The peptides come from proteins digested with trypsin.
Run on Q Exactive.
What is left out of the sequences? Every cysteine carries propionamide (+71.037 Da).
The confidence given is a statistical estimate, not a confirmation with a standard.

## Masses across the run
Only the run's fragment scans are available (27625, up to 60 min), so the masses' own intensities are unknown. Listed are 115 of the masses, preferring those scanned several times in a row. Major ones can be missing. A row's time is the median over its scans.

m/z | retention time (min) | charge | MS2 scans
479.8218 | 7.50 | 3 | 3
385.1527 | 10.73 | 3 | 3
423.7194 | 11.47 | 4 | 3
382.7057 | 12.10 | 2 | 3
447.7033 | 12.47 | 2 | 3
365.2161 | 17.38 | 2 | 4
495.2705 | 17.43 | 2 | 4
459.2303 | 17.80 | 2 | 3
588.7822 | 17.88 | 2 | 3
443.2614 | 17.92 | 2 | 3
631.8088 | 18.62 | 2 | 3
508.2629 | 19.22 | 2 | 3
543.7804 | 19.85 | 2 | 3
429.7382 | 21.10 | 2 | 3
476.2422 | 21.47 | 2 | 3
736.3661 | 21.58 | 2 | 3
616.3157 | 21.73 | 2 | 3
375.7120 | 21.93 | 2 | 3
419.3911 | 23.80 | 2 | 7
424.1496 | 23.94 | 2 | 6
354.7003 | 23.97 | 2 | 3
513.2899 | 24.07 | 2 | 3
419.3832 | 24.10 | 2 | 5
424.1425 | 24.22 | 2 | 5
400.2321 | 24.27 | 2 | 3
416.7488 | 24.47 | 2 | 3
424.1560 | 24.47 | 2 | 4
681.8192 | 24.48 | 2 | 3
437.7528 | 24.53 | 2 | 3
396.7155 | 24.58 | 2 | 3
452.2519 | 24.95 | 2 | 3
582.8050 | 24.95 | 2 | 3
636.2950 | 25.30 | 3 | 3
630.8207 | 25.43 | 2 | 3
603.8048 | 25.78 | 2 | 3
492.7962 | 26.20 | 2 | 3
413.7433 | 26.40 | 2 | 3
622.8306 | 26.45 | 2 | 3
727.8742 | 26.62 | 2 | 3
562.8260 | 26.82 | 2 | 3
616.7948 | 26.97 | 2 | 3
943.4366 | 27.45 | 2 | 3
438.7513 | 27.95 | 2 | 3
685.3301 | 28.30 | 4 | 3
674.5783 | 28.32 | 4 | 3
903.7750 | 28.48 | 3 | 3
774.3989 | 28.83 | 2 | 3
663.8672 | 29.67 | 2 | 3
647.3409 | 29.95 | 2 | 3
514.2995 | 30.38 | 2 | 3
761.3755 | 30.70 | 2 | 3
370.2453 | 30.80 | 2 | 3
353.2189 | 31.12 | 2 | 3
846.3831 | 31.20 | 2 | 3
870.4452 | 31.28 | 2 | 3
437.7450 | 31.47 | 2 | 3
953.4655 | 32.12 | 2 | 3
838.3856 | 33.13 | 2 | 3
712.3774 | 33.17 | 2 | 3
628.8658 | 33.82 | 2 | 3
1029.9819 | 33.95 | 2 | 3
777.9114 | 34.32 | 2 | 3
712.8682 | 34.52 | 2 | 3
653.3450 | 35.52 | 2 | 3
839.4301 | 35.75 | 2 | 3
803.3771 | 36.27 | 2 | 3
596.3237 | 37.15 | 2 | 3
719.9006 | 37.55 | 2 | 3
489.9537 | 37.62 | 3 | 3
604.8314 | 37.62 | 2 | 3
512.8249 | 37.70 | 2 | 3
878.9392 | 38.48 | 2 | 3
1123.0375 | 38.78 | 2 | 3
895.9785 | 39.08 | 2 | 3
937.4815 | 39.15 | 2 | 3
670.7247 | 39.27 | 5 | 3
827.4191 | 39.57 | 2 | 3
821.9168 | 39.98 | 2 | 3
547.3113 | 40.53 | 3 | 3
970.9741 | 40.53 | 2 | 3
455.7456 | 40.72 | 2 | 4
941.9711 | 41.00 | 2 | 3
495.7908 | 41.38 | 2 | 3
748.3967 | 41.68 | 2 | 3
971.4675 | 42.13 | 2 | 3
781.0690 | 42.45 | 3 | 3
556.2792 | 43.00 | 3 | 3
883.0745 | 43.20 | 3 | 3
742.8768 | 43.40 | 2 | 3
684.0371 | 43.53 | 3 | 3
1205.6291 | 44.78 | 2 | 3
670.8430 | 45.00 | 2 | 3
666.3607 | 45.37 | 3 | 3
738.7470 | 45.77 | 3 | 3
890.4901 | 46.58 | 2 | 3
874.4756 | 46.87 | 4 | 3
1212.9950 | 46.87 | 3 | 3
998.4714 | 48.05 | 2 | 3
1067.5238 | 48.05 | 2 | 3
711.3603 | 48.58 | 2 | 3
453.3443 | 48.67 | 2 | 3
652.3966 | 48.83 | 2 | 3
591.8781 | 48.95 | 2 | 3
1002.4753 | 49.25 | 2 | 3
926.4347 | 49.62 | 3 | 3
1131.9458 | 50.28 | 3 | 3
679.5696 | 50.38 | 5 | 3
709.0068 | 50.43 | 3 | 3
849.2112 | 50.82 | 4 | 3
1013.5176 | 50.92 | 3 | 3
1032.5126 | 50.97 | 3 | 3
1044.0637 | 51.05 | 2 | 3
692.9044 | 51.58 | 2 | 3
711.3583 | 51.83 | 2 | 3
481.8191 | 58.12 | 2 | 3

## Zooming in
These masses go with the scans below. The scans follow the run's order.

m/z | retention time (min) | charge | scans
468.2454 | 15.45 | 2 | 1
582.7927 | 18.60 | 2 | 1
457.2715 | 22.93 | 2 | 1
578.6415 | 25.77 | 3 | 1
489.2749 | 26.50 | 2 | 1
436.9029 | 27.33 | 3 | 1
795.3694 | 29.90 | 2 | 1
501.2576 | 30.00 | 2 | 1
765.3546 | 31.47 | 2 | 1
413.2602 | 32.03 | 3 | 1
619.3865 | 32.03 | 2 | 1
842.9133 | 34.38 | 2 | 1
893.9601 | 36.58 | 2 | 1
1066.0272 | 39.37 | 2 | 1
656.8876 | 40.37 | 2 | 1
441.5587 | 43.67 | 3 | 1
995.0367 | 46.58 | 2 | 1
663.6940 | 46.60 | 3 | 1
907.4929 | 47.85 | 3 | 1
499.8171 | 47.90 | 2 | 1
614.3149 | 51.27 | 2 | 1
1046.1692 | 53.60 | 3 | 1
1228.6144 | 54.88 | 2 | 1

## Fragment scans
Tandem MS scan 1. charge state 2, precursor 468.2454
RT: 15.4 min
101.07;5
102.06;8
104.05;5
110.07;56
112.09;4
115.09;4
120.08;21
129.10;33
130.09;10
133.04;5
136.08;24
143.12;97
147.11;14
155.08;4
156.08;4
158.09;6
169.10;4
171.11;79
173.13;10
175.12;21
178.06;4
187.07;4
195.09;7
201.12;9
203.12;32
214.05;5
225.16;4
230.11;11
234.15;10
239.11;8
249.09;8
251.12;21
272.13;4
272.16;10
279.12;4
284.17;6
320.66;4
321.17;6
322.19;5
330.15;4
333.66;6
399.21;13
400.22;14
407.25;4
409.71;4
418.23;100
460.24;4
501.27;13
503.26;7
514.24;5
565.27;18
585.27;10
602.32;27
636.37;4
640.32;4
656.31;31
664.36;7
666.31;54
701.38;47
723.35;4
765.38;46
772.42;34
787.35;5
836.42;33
Best match: VAVTM[Oxidation]PSSK
Match probability: 90%
Peak assignments: Imm-M = 104.05, y1-H2O = 129.10, y1-NH3 = 130.09, a2 = 143.12, y1 = 147.11, b2 = 171.11, int(VT-CO) = 173.13, int(VT) = 201.12, y2 = 234.15, int(TM[Oxidation]) = 249.09, int(PSS) = 272.13, int(AVT) = 272.16, y3 = 321.17, y6^2 = 333.66, y4-H2O = 400.22, y8-H2O^2 = 409.71, y4 = 418.23, y5-CH4SO = 501.27, y5 = 565.27, y6-CH4SO = 602.32, y6 = 666.31, y7-CH4SO = 701.38, y7 = 765.38, y8-CH4SO = 772.42, y8 = 836.42

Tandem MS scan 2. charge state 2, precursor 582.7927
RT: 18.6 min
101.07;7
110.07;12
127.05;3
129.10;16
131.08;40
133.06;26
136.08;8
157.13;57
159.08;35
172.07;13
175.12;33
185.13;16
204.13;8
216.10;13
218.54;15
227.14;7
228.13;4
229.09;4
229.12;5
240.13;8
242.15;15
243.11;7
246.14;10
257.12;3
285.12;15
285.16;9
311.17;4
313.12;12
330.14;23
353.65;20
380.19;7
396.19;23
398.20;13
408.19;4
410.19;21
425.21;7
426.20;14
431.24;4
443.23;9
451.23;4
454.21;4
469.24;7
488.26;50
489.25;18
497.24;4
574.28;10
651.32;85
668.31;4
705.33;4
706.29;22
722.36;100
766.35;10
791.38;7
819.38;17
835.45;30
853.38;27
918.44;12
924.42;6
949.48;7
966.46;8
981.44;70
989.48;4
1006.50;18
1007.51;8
Best match: SAGNLAYGQQR
Match probability: 99%
Peak assignments: Imm-Q = 101.07, a2 = 131.08, Imm-Y = 136.08, b2 = 159.08, int(GN) = 172.07, y1 = 175.12, b3 = 216.10, int(NL) = 228.13, int(AGN) = 243.11, int(QQ) = 257.12, int(GNL) = 285.16, b4-NH3 = 313.12, b4 = 330.14, b5-H2O = 425.21, b5-NH3 = 426.20, y3 = 431.24, b5 = 443.23, y4 = 488.26, b6-NH3 = 497.24, prec-NH3^2 = 574.28, y5 = 651.32, y6-NH3 = 705.33, y6 = 722.36, y7 = 835.45, y8 = 949.48, y9-NH3 = 989.48
Probably mixed in: AIGASNYQADR, 2+, precursor 583.28. Ions: b2 = 185.13, b3 = 242.15, y6 = 766.35, y7 = 853.38, y8 = 924.42, y9 = 981.44

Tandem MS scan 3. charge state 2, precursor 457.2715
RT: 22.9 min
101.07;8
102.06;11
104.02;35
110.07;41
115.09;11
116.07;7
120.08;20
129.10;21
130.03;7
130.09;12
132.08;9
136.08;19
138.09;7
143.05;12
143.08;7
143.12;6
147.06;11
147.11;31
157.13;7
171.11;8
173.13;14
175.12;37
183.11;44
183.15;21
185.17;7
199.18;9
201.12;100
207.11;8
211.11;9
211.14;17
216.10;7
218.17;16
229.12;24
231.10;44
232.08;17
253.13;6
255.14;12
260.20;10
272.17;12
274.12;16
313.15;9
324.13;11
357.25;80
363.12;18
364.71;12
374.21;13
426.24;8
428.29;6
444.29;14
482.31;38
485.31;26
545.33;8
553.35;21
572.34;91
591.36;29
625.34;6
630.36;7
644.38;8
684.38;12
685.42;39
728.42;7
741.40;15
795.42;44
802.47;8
Best match: EVISGAPLK
Match probability: 99%
Peak assignments: a1 = 102.06, y1-H2O = 129.10, y1-NH3 = 130.09, y1 = 147.11, a2 = 201.12, b2-H2O = 211.11, int(SGA) = 216.10, b2 = 229.12, y2 = 260.20, int(SGAP) = 313.15, y3 = 357.25, y4 = 428.29, y5 = 485.31, y6 = 572.34, y7 = 685.42
Probably mixed in: DAHFVGIR, 2+, precursor 457.75. Ions: y1 = 175.12, b3 = 324.13, y4 = 444.29, y5 = 591.36, y6 = 728.42

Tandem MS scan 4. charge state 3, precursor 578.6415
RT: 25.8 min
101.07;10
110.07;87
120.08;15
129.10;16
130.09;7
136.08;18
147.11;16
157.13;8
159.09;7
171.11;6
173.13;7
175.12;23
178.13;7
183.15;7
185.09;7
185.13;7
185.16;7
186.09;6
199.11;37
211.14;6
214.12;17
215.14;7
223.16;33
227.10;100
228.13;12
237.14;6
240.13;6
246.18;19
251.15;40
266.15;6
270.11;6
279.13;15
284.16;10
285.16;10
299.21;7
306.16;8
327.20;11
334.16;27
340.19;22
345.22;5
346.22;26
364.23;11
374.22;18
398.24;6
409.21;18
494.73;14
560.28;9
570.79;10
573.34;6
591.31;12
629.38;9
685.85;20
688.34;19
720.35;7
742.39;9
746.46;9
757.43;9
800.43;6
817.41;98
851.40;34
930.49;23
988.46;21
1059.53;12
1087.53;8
Best match: HLLPSVVHYQADAQR
Match probability: 99%
Peak assignments: Imm-Q = 101.07, Imm-H = 110.07, Imm-Y = 136.08, y1 = 175.12, a2 = 223.16, b2 = 251.15, int(PSV-H2O) = 266.15, int(PSV) = 284.16, b3-H2O = 346.22, b3 = 364.23, y3 = 374.22, y8^2 = 494.73, y5 = 560.28, b6-H2O = 629.38, y12^2 = 685.85, y6 = 688.34, y13^2 = 742.39, b7 = 746.46, y7 = 851.40, y8 = 988.46, y9 = 1087.53

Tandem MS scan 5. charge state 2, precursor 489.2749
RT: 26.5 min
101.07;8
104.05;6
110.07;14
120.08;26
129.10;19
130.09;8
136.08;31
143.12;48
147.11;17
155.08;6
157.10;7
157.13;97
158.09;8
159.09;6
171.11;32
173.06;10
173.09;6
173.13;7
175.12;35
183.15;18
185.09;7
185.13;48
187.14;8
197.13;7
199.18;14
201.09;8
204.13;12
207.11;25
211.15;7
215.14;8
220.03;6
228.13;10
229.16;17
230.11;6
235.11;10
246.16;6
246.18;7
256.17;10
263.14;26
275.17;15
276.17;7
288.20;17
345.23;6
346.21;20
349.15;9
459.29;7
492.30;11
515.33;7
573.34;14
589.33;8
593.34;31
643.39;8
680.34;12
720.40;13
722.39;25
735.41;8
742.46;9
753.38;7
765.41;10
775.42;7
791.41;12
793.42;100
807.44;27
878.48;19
Best match: VASFNIAAGK
Match probability: 99%
Peak assignments: Imm-F = 120.08, y1-H2O = 129.10, y1-NH3 = 130.09, a2 = 143.12, y1 = 147.11, b2 = 171.11, y2 = 204.13, int(IAA) = 256.17, y3 = 275.17, y4 = 346.21, int(SFN) = 349.15, y5 = 459.29, y6 = 573.34, y7 = 720.40, y8 = 807.44, y9 = 878.48

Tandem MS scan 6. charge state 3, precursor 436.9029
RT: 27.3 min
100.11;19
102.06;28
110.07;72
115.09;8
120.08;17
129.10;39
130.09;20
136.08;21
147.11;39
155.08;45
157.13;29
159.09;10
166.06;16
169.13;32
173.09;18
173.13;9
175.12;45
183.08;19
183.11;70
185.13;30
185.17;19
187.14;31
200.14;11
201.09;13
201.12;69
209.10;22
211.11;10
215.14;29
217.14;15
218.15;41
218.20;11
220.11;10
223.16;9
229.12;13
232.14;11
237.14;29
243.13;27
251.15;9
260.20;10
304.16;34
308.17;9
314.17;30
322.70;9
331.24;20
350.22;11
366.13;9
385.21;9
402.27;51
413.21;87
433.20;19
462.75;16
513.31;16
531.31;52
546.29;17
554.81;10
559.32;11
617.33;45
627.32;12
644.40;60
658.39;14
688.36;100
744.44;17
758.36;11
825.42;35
Best match: EAALVHAALEER
Match probability: 99%
Peak assignments: a1 = 102.06, Imm-H = 110.07, a2 = 173.09, y1 = 175.12, b2-H2O = 183.08, b2 = 201.09, y2 = 304.16, int(VHA) = 308.17, int(ALE) = 314.17, int(LVH) = 350.22, b4 = 385.21, y7^2 = 413.21, y3 = 433.20, y8^2 = 462.75, y4 = 546.29, y10^2 = 554.81, y5 = 617.33, y6 = 688.36, y7 = 825.42

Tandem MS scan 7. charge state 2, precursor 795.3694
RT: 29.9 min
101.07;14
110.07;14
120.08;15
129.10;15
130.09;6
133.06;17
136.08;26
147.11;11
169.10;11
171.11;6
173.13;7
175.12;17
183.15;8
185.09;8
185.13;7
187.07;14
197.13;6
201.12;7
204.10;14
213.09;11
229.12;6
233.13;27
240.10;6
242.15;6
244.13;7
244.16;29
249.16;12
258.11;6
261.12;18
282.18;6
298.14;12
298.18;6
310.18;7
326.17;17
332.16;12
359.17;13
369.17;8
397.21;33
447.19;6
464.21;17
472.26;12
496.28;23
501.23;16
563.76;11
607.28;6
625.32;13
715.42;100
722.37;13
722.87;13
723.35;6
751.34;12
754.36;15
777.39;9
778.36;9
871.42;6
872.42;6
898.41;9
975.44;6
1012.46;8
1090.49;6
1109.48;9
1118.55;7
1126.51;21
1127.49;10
Best match: no reliable match

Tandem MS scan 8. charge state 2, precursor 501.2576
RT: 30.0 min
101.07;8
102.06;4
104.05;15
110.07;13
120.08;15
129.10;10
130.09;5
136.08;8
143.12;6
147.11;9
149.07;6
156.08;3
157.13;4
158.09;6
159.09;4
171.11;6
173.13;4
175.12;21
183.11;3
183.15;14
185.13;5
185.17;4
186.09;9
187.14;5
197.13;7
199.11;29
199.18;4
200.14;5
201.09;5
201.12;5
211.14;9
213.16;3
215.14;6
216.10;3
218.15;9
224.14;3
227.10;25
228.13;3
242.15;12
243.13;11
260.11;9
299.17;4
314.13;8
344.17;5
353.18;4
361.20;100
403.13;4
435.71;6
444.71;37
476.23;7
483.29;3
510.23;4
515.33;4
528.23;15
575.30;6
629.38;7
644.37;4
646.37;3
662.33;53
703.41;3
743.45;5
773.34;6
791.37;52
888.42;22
Best match: LPESVDWR
Match probability: 95%
Peak assignments: Imm-E = 102.06, y1-NH3 = 158.09, Imm-W = 159.09, y1 = 175.12, a2 = 183.15, int(PE-CO) = 199.11, b2 = 211.14, int(PE) = 227.10, int(PES) = 314.13, y2-NH3 = 344.17, y2 = 361.20, y7-H2O^2 = 435.71, y7^2 = 444.71, y3 = 476.23, int(PESVD) = 528.23, y4 = 575.30, y5 = 662.33, y6 = 791.37, y7 = 888.42

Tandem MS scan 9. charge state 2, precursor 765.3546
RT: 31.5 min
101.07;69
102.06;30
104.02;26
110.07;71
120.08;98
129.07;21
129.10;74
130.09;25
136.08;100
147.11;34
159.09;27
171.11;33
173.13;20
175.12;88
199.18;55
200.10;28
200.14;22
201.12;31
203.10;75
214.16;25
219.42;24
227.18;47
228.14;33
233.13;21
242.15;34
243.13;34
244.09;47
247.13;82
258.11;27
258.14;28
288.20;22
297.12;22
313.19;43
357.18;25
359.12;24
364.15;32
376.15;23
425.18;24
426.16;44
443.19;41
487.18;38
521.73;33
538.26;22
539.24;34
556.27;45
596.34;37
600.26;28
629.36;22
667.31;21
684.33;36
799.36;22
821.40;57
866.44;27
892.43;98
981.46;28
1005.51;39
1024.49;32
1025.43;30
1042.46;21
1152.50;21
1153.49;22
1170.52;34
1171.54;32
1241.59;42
Best match: QANEIQDNEQILD
Match probability: 99%
Peak assignments: a1 = 101.07, Imm-E = 102.06, b2 = 200.10, y2 = 247.13, b3-NH3 = 297.12, int(NEI) = 357.18, int(DNE) = 359.12, b4-H2O = 425.18, b4-NH3 = 426.16, b4 = 443.19, int(QDNE) = 487.18, b5-H2O = 538.26, b5-NH3 = 539.24, b5 = 556.27, b6-NH3 = 667.31, b6 = 684.33, b7 = 799.36, b9-NH3 = 1025.43, b9 = 1042.46, b10-H2O = 1152.50, b10-NH3 = 1153.49, b10 = 1170.52

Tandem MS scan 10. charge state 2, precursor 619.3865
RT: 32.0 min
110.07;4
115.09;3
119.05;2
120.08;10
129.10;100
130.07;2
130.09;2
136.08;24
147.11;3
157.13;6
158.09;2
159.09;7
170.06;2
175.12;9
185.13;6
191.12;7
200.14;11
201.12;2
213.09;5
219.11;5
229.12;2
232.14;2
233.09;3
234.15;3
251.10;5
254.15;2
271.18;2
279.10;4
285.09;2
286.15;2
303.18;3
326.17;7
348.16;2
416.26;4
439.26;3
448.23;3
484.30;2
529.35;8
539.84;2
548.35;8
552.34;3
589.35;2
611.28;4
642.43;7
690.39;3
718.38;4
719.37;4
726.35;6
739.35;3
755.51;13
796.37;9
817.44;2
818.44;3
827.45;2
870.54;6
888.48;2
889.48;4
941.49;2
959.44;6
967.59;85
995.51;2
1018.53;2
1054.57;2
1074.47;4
Best match: AAKPDLILIAGR
Match probability: 99%
Peak assignments: a2 = 115.09, y1-NH3 = 158.09, y1 = 175.12, y2 = 232.14, b3-NH3 = 254.15, b3 = 271.18, y3-NH3 = 286.15, y3 = 303.18, int(PDL) = 326.17, y4 = 416.26, int(PDLI) = 439.26, y9^2 = 484.30, y5 = 529.35, y10-NH3^2 = 539.84, y10^2 = 548.35, int(PDLIL) = 552.34, y6 = 642.43, y7 = 755.51, y8 = 870.54, y9 = 967.59
Probably mixed in: YDYGQYSWR, 2+, precursor 619.27. Ions: b2 = 279.10, y3 = 448.23, y5 = 739.35, y6 = 796.37, y7 = 959.44, y8 = 1074.47

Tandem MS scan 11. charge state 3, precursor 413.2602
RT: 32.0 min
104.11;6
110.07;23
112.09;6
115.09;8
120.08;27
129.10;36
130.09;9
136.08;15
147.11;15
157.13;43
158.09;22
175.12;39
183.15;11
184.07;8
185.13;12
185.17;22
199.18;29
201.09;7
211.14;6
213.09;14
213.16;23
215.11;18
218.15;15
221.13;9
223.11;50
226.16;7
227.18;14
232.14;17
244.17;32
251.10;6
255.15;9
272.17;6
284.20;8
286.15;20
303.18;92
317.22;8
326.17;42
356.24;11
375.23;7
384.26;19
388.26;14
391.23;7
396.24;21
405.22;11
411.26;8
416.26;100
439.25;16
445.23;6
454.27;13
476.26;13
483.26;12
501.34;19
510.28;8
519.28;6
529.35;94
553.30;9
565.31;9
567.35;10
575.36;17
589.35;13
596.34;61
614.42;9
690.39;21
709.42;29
Same neutral mass as scan 10, in a different charge state and at about the same time. The peaks in common include scan 10's y1, y2, y3, y4 and y5.
Best match: AAKPDLILIAGR
Match probability: 99%
Peak assignments: Imm-R-NH3 = 112.09, a2 = 115.09, int(IA-CO) = 157.13, y1-NH3 = 158.09, y1 = 175.12, int(IA) = 185.13, int(LI-CO) = 199.18, int(PD) = 213.09, y2-NH3 = 215.11, int(KP) = 226.16, int(LI) = 227.18, y2 = 232.14, y3-NH3 = 286.15, y3 = 303.18, int(PDL) = 326.17, y4 = 416.26, int(PDLI) = 439.25, int(KPDL) = 454.27, b5 = 483.26, y5 = 529.35, y11-NH3^2 = 575.36, b6 = 596.34, b7 = 709.42

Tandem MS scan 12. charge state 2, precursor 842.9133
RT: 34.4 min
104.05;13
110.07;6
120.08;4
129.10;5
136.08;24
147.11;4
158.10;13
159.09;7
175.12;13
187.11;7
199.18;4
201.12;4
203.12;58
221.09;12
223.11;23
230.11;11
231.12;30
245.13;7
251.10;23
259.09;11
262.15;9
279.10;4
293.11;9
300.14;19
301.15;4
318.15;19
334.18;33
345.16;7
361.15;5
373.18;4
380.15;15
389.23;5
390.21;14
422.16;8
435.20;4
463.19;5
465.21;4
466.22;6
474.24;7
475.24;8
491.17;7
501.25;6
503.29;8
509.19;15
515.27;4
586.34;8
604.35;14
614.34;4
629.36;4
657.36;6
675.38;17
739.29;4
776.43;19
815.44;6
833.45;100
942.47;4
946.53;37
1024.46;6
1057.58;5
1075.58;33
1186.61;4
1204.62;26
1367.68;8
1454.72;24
Best match: MVSYEEIGTATIQSR
Match probability: 99%
Peak assignments: Imm-M = 104.05, Imm-Y = 136.08, y1 = 175.12, int(VS) = 187.11, a2 = 203.12, int(SY-CO) = 223.11, int(GTA) = 230.11, b2 = 231.12, int(SY) = 251.10, int(EE) = 259.09, y2 = 262.15, int(YE) = 293.11, b3-H2O = 300.14, b3 = 318.15, y3-NH3 = 373.18, int(SYE) = 380.15, y3 = 390.21, int(YEE) = 422.16, y4 = 503.29, int(SYEE) = 509.19, y5 = 604.35, y6 = 675.38, y7 = 776.43, y8-H2O = 815.44, y8 = 833.45, y9 = 946.53, y10-H2O = 1057.58, y10 = 1075.58, y11-H2O = 1186.61, y11 = 1204.62, y12 = 1367.68, y13 = 1454.72

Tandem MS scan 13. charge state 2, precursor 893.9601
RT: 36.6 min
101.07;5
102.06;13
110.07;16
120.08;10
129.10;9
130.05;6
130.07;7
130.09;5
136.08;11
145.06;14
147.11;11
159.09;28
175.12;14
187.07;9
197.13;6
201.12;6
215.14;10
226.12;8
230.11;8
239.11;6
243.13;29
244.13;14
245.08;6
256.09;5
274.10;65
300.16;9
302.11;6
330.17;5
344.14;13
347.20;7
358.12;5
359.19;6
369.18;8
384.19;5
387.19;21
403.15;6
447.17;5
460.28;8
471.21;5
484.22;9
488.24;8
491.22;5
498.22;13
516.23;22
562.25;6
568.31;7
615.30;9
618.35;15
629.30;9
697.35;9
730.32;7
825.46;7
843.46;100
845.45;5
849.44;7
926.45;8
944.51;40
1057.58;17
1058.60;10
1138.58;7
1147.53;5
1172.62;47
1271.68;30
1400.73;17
Best match: SGELEVDLTPQGTLAEK
Match probability: 99%
Peak assignments: Imm-Q = 101.07, Imm-E = 102.06, y1-H2O = 129.10, y1-NH3 = 130.09, b2 = 145.06, y1 = 147.11, int(GE) = 187.07, int(LT-H2O) = 197.13, int(LT) = 215.14, int(PQ) = 226.12, int(EL) = 243.13, b3-H2O = 256.09, b3 = 274.10, int(GEL) = 300.16, y3-NH3 = 330.17, int(EVD) = 344.14, y3 = 347.20, a4 = 359.19, b4-H2O = 369.18, int(TPQG) = 384.19, b4 = 387.19, y4 = 460.28, a5 = 488.24, b5-H2O = 498.22, b5 = 516.23, int(PQGTLA) = 568.31, b6 = 615.30, y6 = 618.35, y8-H2O = 825.46, y8 = 843.46, b9-H2O = 926.45, y9 = 944.51, y10 = 1057.58, y11 = 1172.62, y12 = 1271.68, y13 = 1400.73

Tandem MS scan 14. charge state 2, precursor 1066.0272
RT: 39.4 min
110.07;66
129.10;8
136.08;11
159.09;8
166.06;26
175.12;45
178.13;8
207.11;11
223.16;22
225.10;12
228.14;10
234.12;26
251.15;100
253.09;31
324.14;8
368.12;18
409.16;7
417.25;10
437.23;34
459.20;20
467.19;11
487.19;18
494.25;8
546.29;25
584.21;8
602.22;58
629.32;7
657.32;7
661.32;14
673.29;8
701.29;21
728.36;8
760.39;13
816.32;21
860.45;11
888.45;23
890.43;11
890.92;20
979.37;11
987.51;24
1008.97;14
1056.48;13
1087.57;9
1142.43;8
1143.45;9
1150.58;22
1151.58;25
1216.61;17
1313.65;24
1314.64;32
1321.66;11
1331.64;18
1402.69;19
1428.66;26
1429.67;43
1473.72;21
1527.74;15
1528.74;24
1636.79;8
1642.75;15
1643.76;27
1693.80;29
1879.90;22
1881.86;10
Best match: LHWGYAADENLSNEELIR isolated at M+1
Match probability: 90%
Peak assignments: Imm-H = 110.07, Imm-Y = 136.08, Imm-W = 159.09, y1 = 175.12, a2 = 223.16, int(NL) = 228.14, b2 = 251.15, int(HW) = 324.14, b3 = 437.23, b4 = 494.25, a5 = 629.32, b5 = 657.32, b6 = 728.36, y7 = 860.45, y17^2 = 1008.97, y9 = 1087.57, y10 = 1216.61, y11-H2O = 1313.65, y11-NH3 = 1314.64, y11 = 1331.64, y12 = 1402.69, y13 = 1473.72, y14 = 1636.79, y15 = 1693.80, y16 = 1879.90

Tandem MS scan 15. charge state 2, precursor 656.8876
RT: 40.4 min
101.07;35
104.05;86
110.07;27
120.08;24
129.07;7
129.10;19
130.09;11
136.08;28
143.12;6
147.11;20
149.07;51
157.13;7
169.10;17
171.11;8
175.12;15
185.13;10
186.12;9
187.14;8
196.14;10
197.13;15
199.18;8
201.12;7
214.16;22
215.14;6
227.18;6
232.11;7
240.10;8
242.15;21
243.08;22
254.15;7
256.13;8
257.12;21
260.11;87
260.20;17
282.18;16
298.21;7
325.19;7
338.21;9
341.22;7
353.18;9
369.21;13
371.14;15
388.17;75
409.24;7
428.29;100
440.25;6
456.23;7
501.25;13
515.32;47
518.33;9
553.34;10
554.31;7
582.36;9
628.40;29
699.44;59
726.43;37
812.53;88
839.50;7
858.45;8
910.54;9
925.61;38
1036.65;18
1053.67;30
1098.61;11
Best match: MQQILALSPALK
Match probability: 99%
Peak assignments: Imm-Q = 101.07, Imm-M = 104.05, y1-H2O = 129.10, y1-NH3 = 130.09, y1 = 147.11, int(LA-CO) = 157.13, int(PA) = 169.10, int(LA) = 185.13, int(IL-CO) = 199.18, int(LS) = 201.12, int(QI-CO) = 214.16, int(IL) = 227.18, a2 = 232.11, int(QI) = 242.15, b2-NH3 = 243.08, int(SPA) = 256.13, int(QQ) = 257.12, b2 = 260.11, y2 = 260.20, int(PAL) = 282.18, int(ILA) = 298.21, y7-H2O^2 = 341.22, int(ALSP) = 369.21, b3-NH3 = 371.14, b3 = 388.17, y4 = 428.29, b4 = 501.25, y5 = 515.32, y10-H2O^2 = 518.33, y11-H2O^2 = 582.36, y6 = 628.40, y7 = 699.44, y8 = 812.53, y9 = 925.61, y10-NH3 = 1036.65, y10 = 1053.67

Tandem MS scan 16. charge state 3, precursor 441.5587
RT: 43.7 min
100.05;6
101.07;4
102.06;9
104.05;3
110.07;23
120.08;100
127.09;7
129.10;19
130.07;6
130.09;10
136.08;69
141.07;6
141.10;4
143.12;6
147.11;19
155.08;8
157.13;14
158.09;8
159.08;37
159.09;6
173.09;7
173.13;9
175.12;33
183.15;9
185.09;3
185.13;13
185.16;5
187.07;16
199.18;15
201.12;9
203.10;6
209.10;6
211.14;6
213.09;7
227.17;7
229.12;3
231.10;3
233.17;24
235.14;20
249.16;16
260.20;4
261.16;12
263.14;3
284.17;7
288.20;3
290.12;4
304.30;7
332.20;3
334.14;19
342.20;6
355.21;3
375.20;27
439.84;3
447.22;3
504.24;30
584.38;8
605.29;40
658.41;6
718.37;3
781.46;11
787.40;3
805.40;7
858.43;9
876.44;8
Best match: DAFLASLTEAER
Match probability: 99%
Peak assignments: Imm-E = 102.06, Imm-F = 120.08, int(LA-CO) = 157.13, y1-NH3 = 158.09, a2 = 159.08, int(SL-CO) = 173.13, y1 = 175.12, int(LA) = 185.13, b2 = 187.07, int(SL) = 201.12, int(TE-CO) = 203.10, int(TE-H2O) = 213.09, int(TE) = 231.10, int(FL-CO) = 233.17, int(FL) = 261.16, int(AFL) = 332.20, b3 = 334.14, y3 = 375.20, b4 = 447.22, y4 = 504.24, b6 = 605.29, b7 = 718.37, y7-H2O = 787.40, y7 = 805.40, y8-H2O = 858.43, y8 = 876.44

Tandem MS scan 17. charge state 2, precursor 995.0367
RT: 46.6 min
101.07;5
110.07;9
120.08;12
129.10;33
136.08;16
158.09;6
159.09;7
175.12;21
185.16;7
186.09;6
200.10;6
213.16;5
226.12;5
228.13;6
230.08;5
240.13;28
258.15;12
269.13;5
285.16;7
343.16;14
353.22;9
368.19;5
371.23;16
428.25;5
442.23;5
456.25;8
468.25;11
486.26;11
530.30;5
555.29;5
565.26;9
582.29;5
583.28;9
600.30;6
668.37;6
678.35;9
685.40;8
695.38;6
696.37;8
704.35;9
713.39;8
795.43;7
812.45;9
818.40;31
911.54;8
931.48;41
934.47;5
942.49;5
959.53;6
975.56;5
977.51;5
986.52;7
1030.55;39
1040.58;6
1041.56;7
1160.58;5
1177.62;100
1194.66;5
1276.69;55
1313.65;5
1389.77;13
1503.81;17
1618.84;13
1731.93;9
Best match: EKLDNLVFVINCNLQR
Match probability: 99%
Peak assignments: Imm-Q = 101.07, Imm-F = 120.08, y1-NH3 = 158.09, y1 = 175.12, int(LV-CO) = 185.16, int(LV) = 213.16, int(NL) = 228.13, int(DN) = 230.08, b2-H2O = 240.13, b2 = 258.15, int(LDN) = 343.16, b3-H2O = 353.22, b3 = 371.23, int(DNLV) = 442.23, int(LDNL) = 456.25, b4-H2O = 468.25, b4 = 486.26, y4 = 530.30, b5-H2O = 582.29, b5-NH3 = 583.28, b5 = 600.30, y11^2 = 695.38, b6-NH3 = 696.37, y5 = 704.35, b6 = 713.39, b7-NH3 = 795.43, b7 = 812.45, y6 = 818.40, y7 = 931.48, b8-NH3 = 942.49, b8 = 959.53, prec-NH3^2 = 986.52, y8 = 1030.55, b9-H2O = 1040.58, b9-NH3 = 1041.56, y9-NH3 = 1160.58, y9 = 1177.62, y10 = 1276.69, y11 = 1389.77, y12 = 1503.81, y13 = 1618.84, y14 = 1731.93

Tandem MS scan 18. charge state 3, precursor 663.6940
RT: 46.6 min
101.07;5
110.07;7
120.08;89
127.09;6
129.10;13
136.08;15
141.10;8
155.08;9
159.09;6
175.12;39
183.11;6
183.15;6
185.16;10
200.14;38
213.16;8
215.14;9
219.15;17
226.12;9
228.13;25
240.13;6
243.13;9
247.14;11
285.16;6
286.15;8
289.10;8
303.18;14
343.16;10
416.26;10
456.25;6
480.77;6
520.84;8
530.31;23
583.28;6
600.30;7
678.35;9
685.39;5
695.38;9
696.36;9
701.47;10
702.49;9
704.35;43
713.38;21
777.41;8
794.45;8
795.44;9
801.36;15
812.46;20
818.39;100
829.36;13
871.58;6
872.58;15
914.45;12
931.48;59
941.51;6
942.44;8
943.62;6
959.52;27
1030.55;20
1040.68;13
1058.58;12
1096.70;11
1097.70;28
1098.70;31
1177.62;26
Same neutral mass as scan 17, at another charge and at about the same time. The peaks in common include that scan's b8, y1, y4, y5, y6, y7, y8 and y9.
Best match: EKLDNLVFVINCNLQR
Match probability: 98%
Peak assignments: Imm-Q = 101.07, Imm-F = 120.08, y1 = 175.12, int(LV-CO) = 185.16, int(NL-CO) = 200.14, int(LV) = 213.16, int(VF-CO) = 219.15, int(NL) = 228.13, b2-H2O = 240.13, int(VF) = 247.14, y2-NH3 = 286.15, int(NC) = 289.10, y2 = 303.18, int(LDN) = 343.16, y3 = 416.26, int(LDNL) = 456.25, y4 = 530.31, b5-NH3 = 583.28, b5 = 600.30, a6 = 685.39, b6-NH3 = 696.36, y5 = 704.35, b6 = 713.38, b7-H2O = 794.45, y6-NH3 = 801.36, b7 = 812.46, y6 = 818.39, y7-NH3 = 914.45, y7 = 931.48, b8-H2O = 941.51, b8 = 959.52, y8 = 1030.55, b9 = 1058.58, y9 = 1177.62

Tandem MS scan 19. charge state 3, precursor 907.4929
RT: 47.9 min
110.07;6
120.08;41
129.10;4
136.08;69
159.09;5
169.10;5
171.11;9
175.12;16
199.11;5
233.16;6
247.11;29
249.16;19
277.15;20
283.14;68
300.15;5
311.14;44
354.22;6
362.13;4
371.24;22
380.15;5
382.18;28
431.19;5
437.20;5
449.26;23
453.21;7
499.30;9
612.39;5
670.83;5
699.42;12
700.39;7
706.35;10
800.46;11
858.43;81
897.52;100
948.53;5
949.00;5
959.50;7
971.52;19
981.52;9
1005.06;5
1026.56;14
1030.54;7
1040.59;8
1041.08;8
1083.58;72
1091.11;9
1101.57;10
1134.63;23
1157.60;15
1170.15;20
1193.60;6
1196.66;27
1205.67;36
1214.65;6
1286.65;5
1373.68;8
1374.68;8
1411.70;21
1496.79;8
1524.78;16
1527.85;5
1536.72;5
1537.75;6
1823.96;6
Best match: YFAASTAIRPDFAIIGEPTSLQPVR
Match probability: 90%
Peak assignments: Imm-F = 120.08, Imm-Y = 136.08, int(IG) = 171.11, y1 = 175.12, int(PT) = 199.11, a2 = 283.14, int(IGE) = 300.15, b2 = 311.14, y3-NH3 = 354.22, y3 = 371.24, b3 = 382.18, int(PDFA) = 431.19, y8^2 = 449.26, b4 = 453.21, y4 = 499.30, b12^2 = 670.83, y6 = 699.42, b13^2 = 706.35, y7 = 800.46, y8 = 897.52, y17^2 = 948.53, b9 = 981.52, y18^2 = 1005.06, y9 = 1026.56, y19^2 = 1040.59, y10 = 1083.58, y20^2 = 1091.11, y21^2 = 1134.63, y22^2 = 1170.15, b11 = 1193.60, y11 = 1196.66, y23^2 = 1205.67, b13 = 1411.70, a14 = 1496.79, b14 = 1524.78, y14 = 1527.85

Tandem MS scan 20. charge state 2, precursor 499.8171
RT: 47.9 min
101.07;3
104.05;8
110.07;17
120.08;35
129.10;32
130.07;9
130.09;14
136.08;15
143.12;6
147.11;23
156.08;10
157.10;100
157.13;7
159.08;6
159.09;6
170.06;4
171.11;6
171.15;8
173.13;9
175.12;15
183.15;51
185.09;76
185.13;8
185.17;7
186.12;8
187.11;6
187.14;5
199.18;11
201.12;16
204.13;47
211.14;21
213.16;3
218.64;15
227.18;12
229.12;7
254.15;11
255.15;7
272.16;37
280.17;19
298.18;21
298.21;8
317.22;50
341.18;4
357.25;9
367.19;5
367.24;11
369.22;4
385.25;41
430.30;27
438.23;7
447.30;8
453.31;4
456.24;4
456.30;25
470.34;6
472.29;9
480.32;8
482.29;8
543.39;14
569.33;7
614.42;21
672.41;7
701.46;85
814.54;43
Best match: SPLSAILLGK
Match probability: 99%
Peak assignments: y1-H2O = 129.10, y1-NH3 = 130.09, int(LG-CO) = 143.12, y1 = 147.11, a2 = 157.10, int(AI-CO) = 157.13, int(SA) = 159.08, int(LG) = 171.11, int(LS-CO) = 173.13, int(PL-CO) = 183.15, b2 = 185.09, int(AI) = 185.13, y2-H2O = 186.12, y2-NH3 = 187.11, int(IL-CO) = 199.18, int(LS) = 201.12, y2 = 204.13, int(PL) = 211.14, int(IL) = 227.18, int(LSA-H2O) = 254.15, int(LSA) = 272.16, b3-H2O = 280.17, b3 = 298.18, int(AIL) = 298.21, y3 = 317.22, int(PLSA) = 369.22, int(LSAI) = 385.25, y4 = 430.30, b5-H2O = 438.23, y9-H2O^2 = 447.30, y9^2 = 456.30, int(PLSAI) = 482.29, y5 = 543.39, b6 = 569.33, y6 = 614.42, y7 = 701.46, y8 = 814.54

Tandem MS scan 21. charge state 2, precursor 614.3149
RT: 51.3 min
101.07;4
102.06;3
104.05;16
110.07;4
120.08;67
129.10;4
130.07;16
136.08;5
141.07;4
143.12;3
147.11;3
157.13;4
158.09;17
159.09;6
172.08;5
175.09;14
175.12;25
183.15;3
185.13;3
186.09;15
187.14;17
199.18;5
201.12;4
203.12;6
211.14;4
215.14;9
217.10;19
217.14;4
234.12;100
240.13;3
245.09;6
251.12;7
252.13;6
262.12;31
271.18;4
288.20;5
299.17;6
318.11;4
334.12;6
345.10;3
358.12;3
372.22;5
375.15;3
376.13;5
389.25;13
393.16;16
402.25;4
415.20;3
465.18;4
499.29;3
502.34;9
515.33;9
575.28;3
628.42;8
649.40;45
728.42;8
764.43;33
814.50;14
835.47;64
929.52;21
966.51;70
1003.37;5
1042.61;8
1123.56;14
Best match: NFMADFITIR
Match probability: 99%
Peak assignments: Imm-M = 104.05, Imm-F = 120.08, y1-NH3 = 158.09, y1 = 175.12, int(IT-CO) = 187.14, int(IT) = 215.14, a2 = 234.12, b2-NH3 = 245.09, b2 = 262.12, y2-NH3 = 271.18, y2 = 288.20, int(MAD) = 318.11, y3-NH3 = 372.22, b3-H2O = 375.15, b3-NH3 = 376.13, y3 = 389.25, b3 = 393.16, int(FMAD) = 465.18, y4 = 502.34, y5 = 649.40, y6 = 764.43, y7 = 835.47, y8 = 966.51

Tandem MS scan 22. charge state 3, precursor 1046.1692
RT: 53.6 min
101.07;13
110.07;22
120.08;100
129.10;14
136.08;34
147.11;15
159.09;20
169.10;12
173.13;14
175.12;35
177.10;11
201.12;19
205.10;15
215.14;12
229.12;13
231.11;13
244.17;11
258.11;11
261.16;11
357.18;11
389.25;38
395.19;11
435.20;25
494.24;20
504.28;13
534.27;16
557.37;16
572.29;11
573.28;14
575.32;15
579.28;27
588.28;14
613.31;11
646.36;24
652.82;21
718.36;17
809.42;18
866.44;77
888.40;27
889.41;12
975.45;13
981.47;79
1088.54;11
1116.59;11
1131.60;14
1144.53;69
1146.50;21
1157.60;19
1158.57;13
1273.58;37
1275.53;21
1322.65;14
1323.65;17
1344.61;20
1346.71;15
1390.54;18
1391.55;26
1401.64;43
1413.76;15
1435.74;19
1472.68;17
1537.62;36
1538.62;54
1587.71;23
Best match: LDHQPPAESLSFLIDAGAEYN[Deamidated]GYAADLTR isolated at M+1
Match probability: 90%
Peak assignments: Imm-Q = 101.07, Imm-H = 110.07, Imm-F = 120.08, Imm-Y = 136.08, int(PA) = 169.10, y1 = 175.12, a2 = 201.12, int(LT) = 215.14, b2 = 229.12, int(GAE) = 258.11, int(FL) = 261.16, int(IDAG) = 357.18, y3 = 389.25, int(PPAE) = 395.19, b4 = 494.24, y4 = 504.28, b5-H2O = 573.28, y5 = 575.32, b11-H2O^2 = 579.28, b11^2 = 588.28, y6 = 646.36, b12-H2O^2 = 652.82, b13^2 = 718.36, y7 = 809.42, y8 = 866.44, b9 = 975.45, y9 = 981.47, b10 = 1088.54, y10 = 1144.53, y11 = 1273.58, b12 = 1322.65, b12 iso1 = 1323.65, y12 = 1344.61, y13 = 1401.64, b13 = 1435.74, y14 = 1472.68, y15 = 1587.71

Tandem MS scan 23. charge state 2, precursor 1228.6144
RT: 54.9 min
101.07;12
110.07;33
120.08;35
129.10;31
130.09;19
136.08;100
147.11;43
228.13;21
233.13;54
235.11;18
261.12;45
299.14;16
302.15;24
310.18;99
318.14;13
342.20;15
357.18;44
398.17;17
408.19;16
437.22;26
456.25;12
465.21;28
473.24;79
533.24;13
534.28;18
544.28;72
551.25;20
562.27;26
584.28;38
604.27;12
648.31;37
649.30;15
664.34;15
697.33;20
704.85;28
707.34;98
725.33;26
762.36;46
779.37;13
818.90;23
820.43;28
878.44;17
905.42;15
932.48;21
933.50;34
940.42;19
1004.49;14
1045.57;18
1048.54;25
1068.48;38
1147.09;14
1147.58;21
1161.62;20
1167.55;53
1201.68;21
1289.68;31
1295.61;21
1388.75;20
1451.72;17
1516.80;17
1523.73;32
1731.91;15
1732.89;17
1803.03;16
Best match: YPFGPYSQQVQLDLIYAYYK
Match probability: 99%
Peak assignments: Imm-Q = 101.07, Imm-F = 120.08, y1-H2O = 129.10, y1-NH3 = 130.09, Imm-Y = 136.08, y1 = 147.11, int(QV) = 228.13, a2 = 233.13, int(YA) = 235.11, b2 = 261.12, int(PFG) = 302.15, y2 = 310.18, int(GPY) = 318.14, int(LDL) = 342.20, int(QLD) = 357.18, int(YAY) = 398.17, b3 = 408.19, a4 = 437.22, int(VQLD) = 456.25, b4 = 465.21, y3 = 473.24, a5 = 534.28, y4 = 544.28, b5 = 562.27, int(PYSQQ) = 604.27, int(PFGPYS) = 649.30, y5 = 707.34, b6 = 725.33, y6 = 820.43, y7 = 933.50, b8 = 940.42, y8 = 1048.54, b9 = 1068.48, y19^2 = 1147.09, y9 = 1161.62, b10 = 1167.55, y10 = 1289.68, b11 = 1295.61, y11 = 1388.75, y12 = 1516.80, b13 = 1523.73, y14 = 1731.91

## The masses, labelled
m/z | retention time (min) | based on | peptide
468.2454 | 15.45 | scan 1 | VAVTM[Oxidation]PSSK
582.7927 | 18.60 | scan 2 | SAGNLAYGQQR
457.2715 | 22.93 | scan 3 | EVISGAPLK
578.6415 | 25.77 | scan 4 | HLLPSVVHYQADAQR
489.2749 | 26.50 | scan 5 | VASFNIAAGK
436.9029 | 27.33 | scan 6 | EAALVHAALEER
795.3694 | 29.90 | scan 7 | unassigned
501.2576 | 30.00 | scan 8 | LPESVDWR
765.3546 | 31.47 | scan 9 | QANEIQDNEQILD
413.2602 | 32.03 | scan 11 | AAKPDLILIAGR
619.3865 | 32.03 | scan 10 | AAKPDLILIAGR
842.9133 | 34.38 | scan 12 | MVSYEEIGTATIQSR
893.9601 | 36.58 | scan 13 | SGELEVDLTPQGTLAEK
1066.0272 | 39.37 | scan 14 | LHWGYAADENLSNEELIR isolated at M+1
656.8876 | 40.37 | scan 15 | MQQILALSPALK
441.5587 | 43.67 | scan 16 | DAFLASLTEAER
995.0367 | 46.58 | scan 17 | EKLDNLVFVINCNLQR
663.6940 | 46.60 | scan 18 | EKLDNLVFVINCNLQR
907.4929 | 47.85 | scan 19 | YFAASTAIRPDFAIIGEPTSLQPVR
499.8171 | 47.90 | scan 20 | SPLSAILLGK
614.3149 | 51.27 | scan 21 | NFMADFITIR
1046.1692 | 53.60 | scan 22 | LDHQPPAESLSFLIDAGAEYN[Deamidated]GYAADLTR isolated at M+1
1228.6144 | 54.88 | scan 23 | YPFGPYSQQVQLDLIYAYYK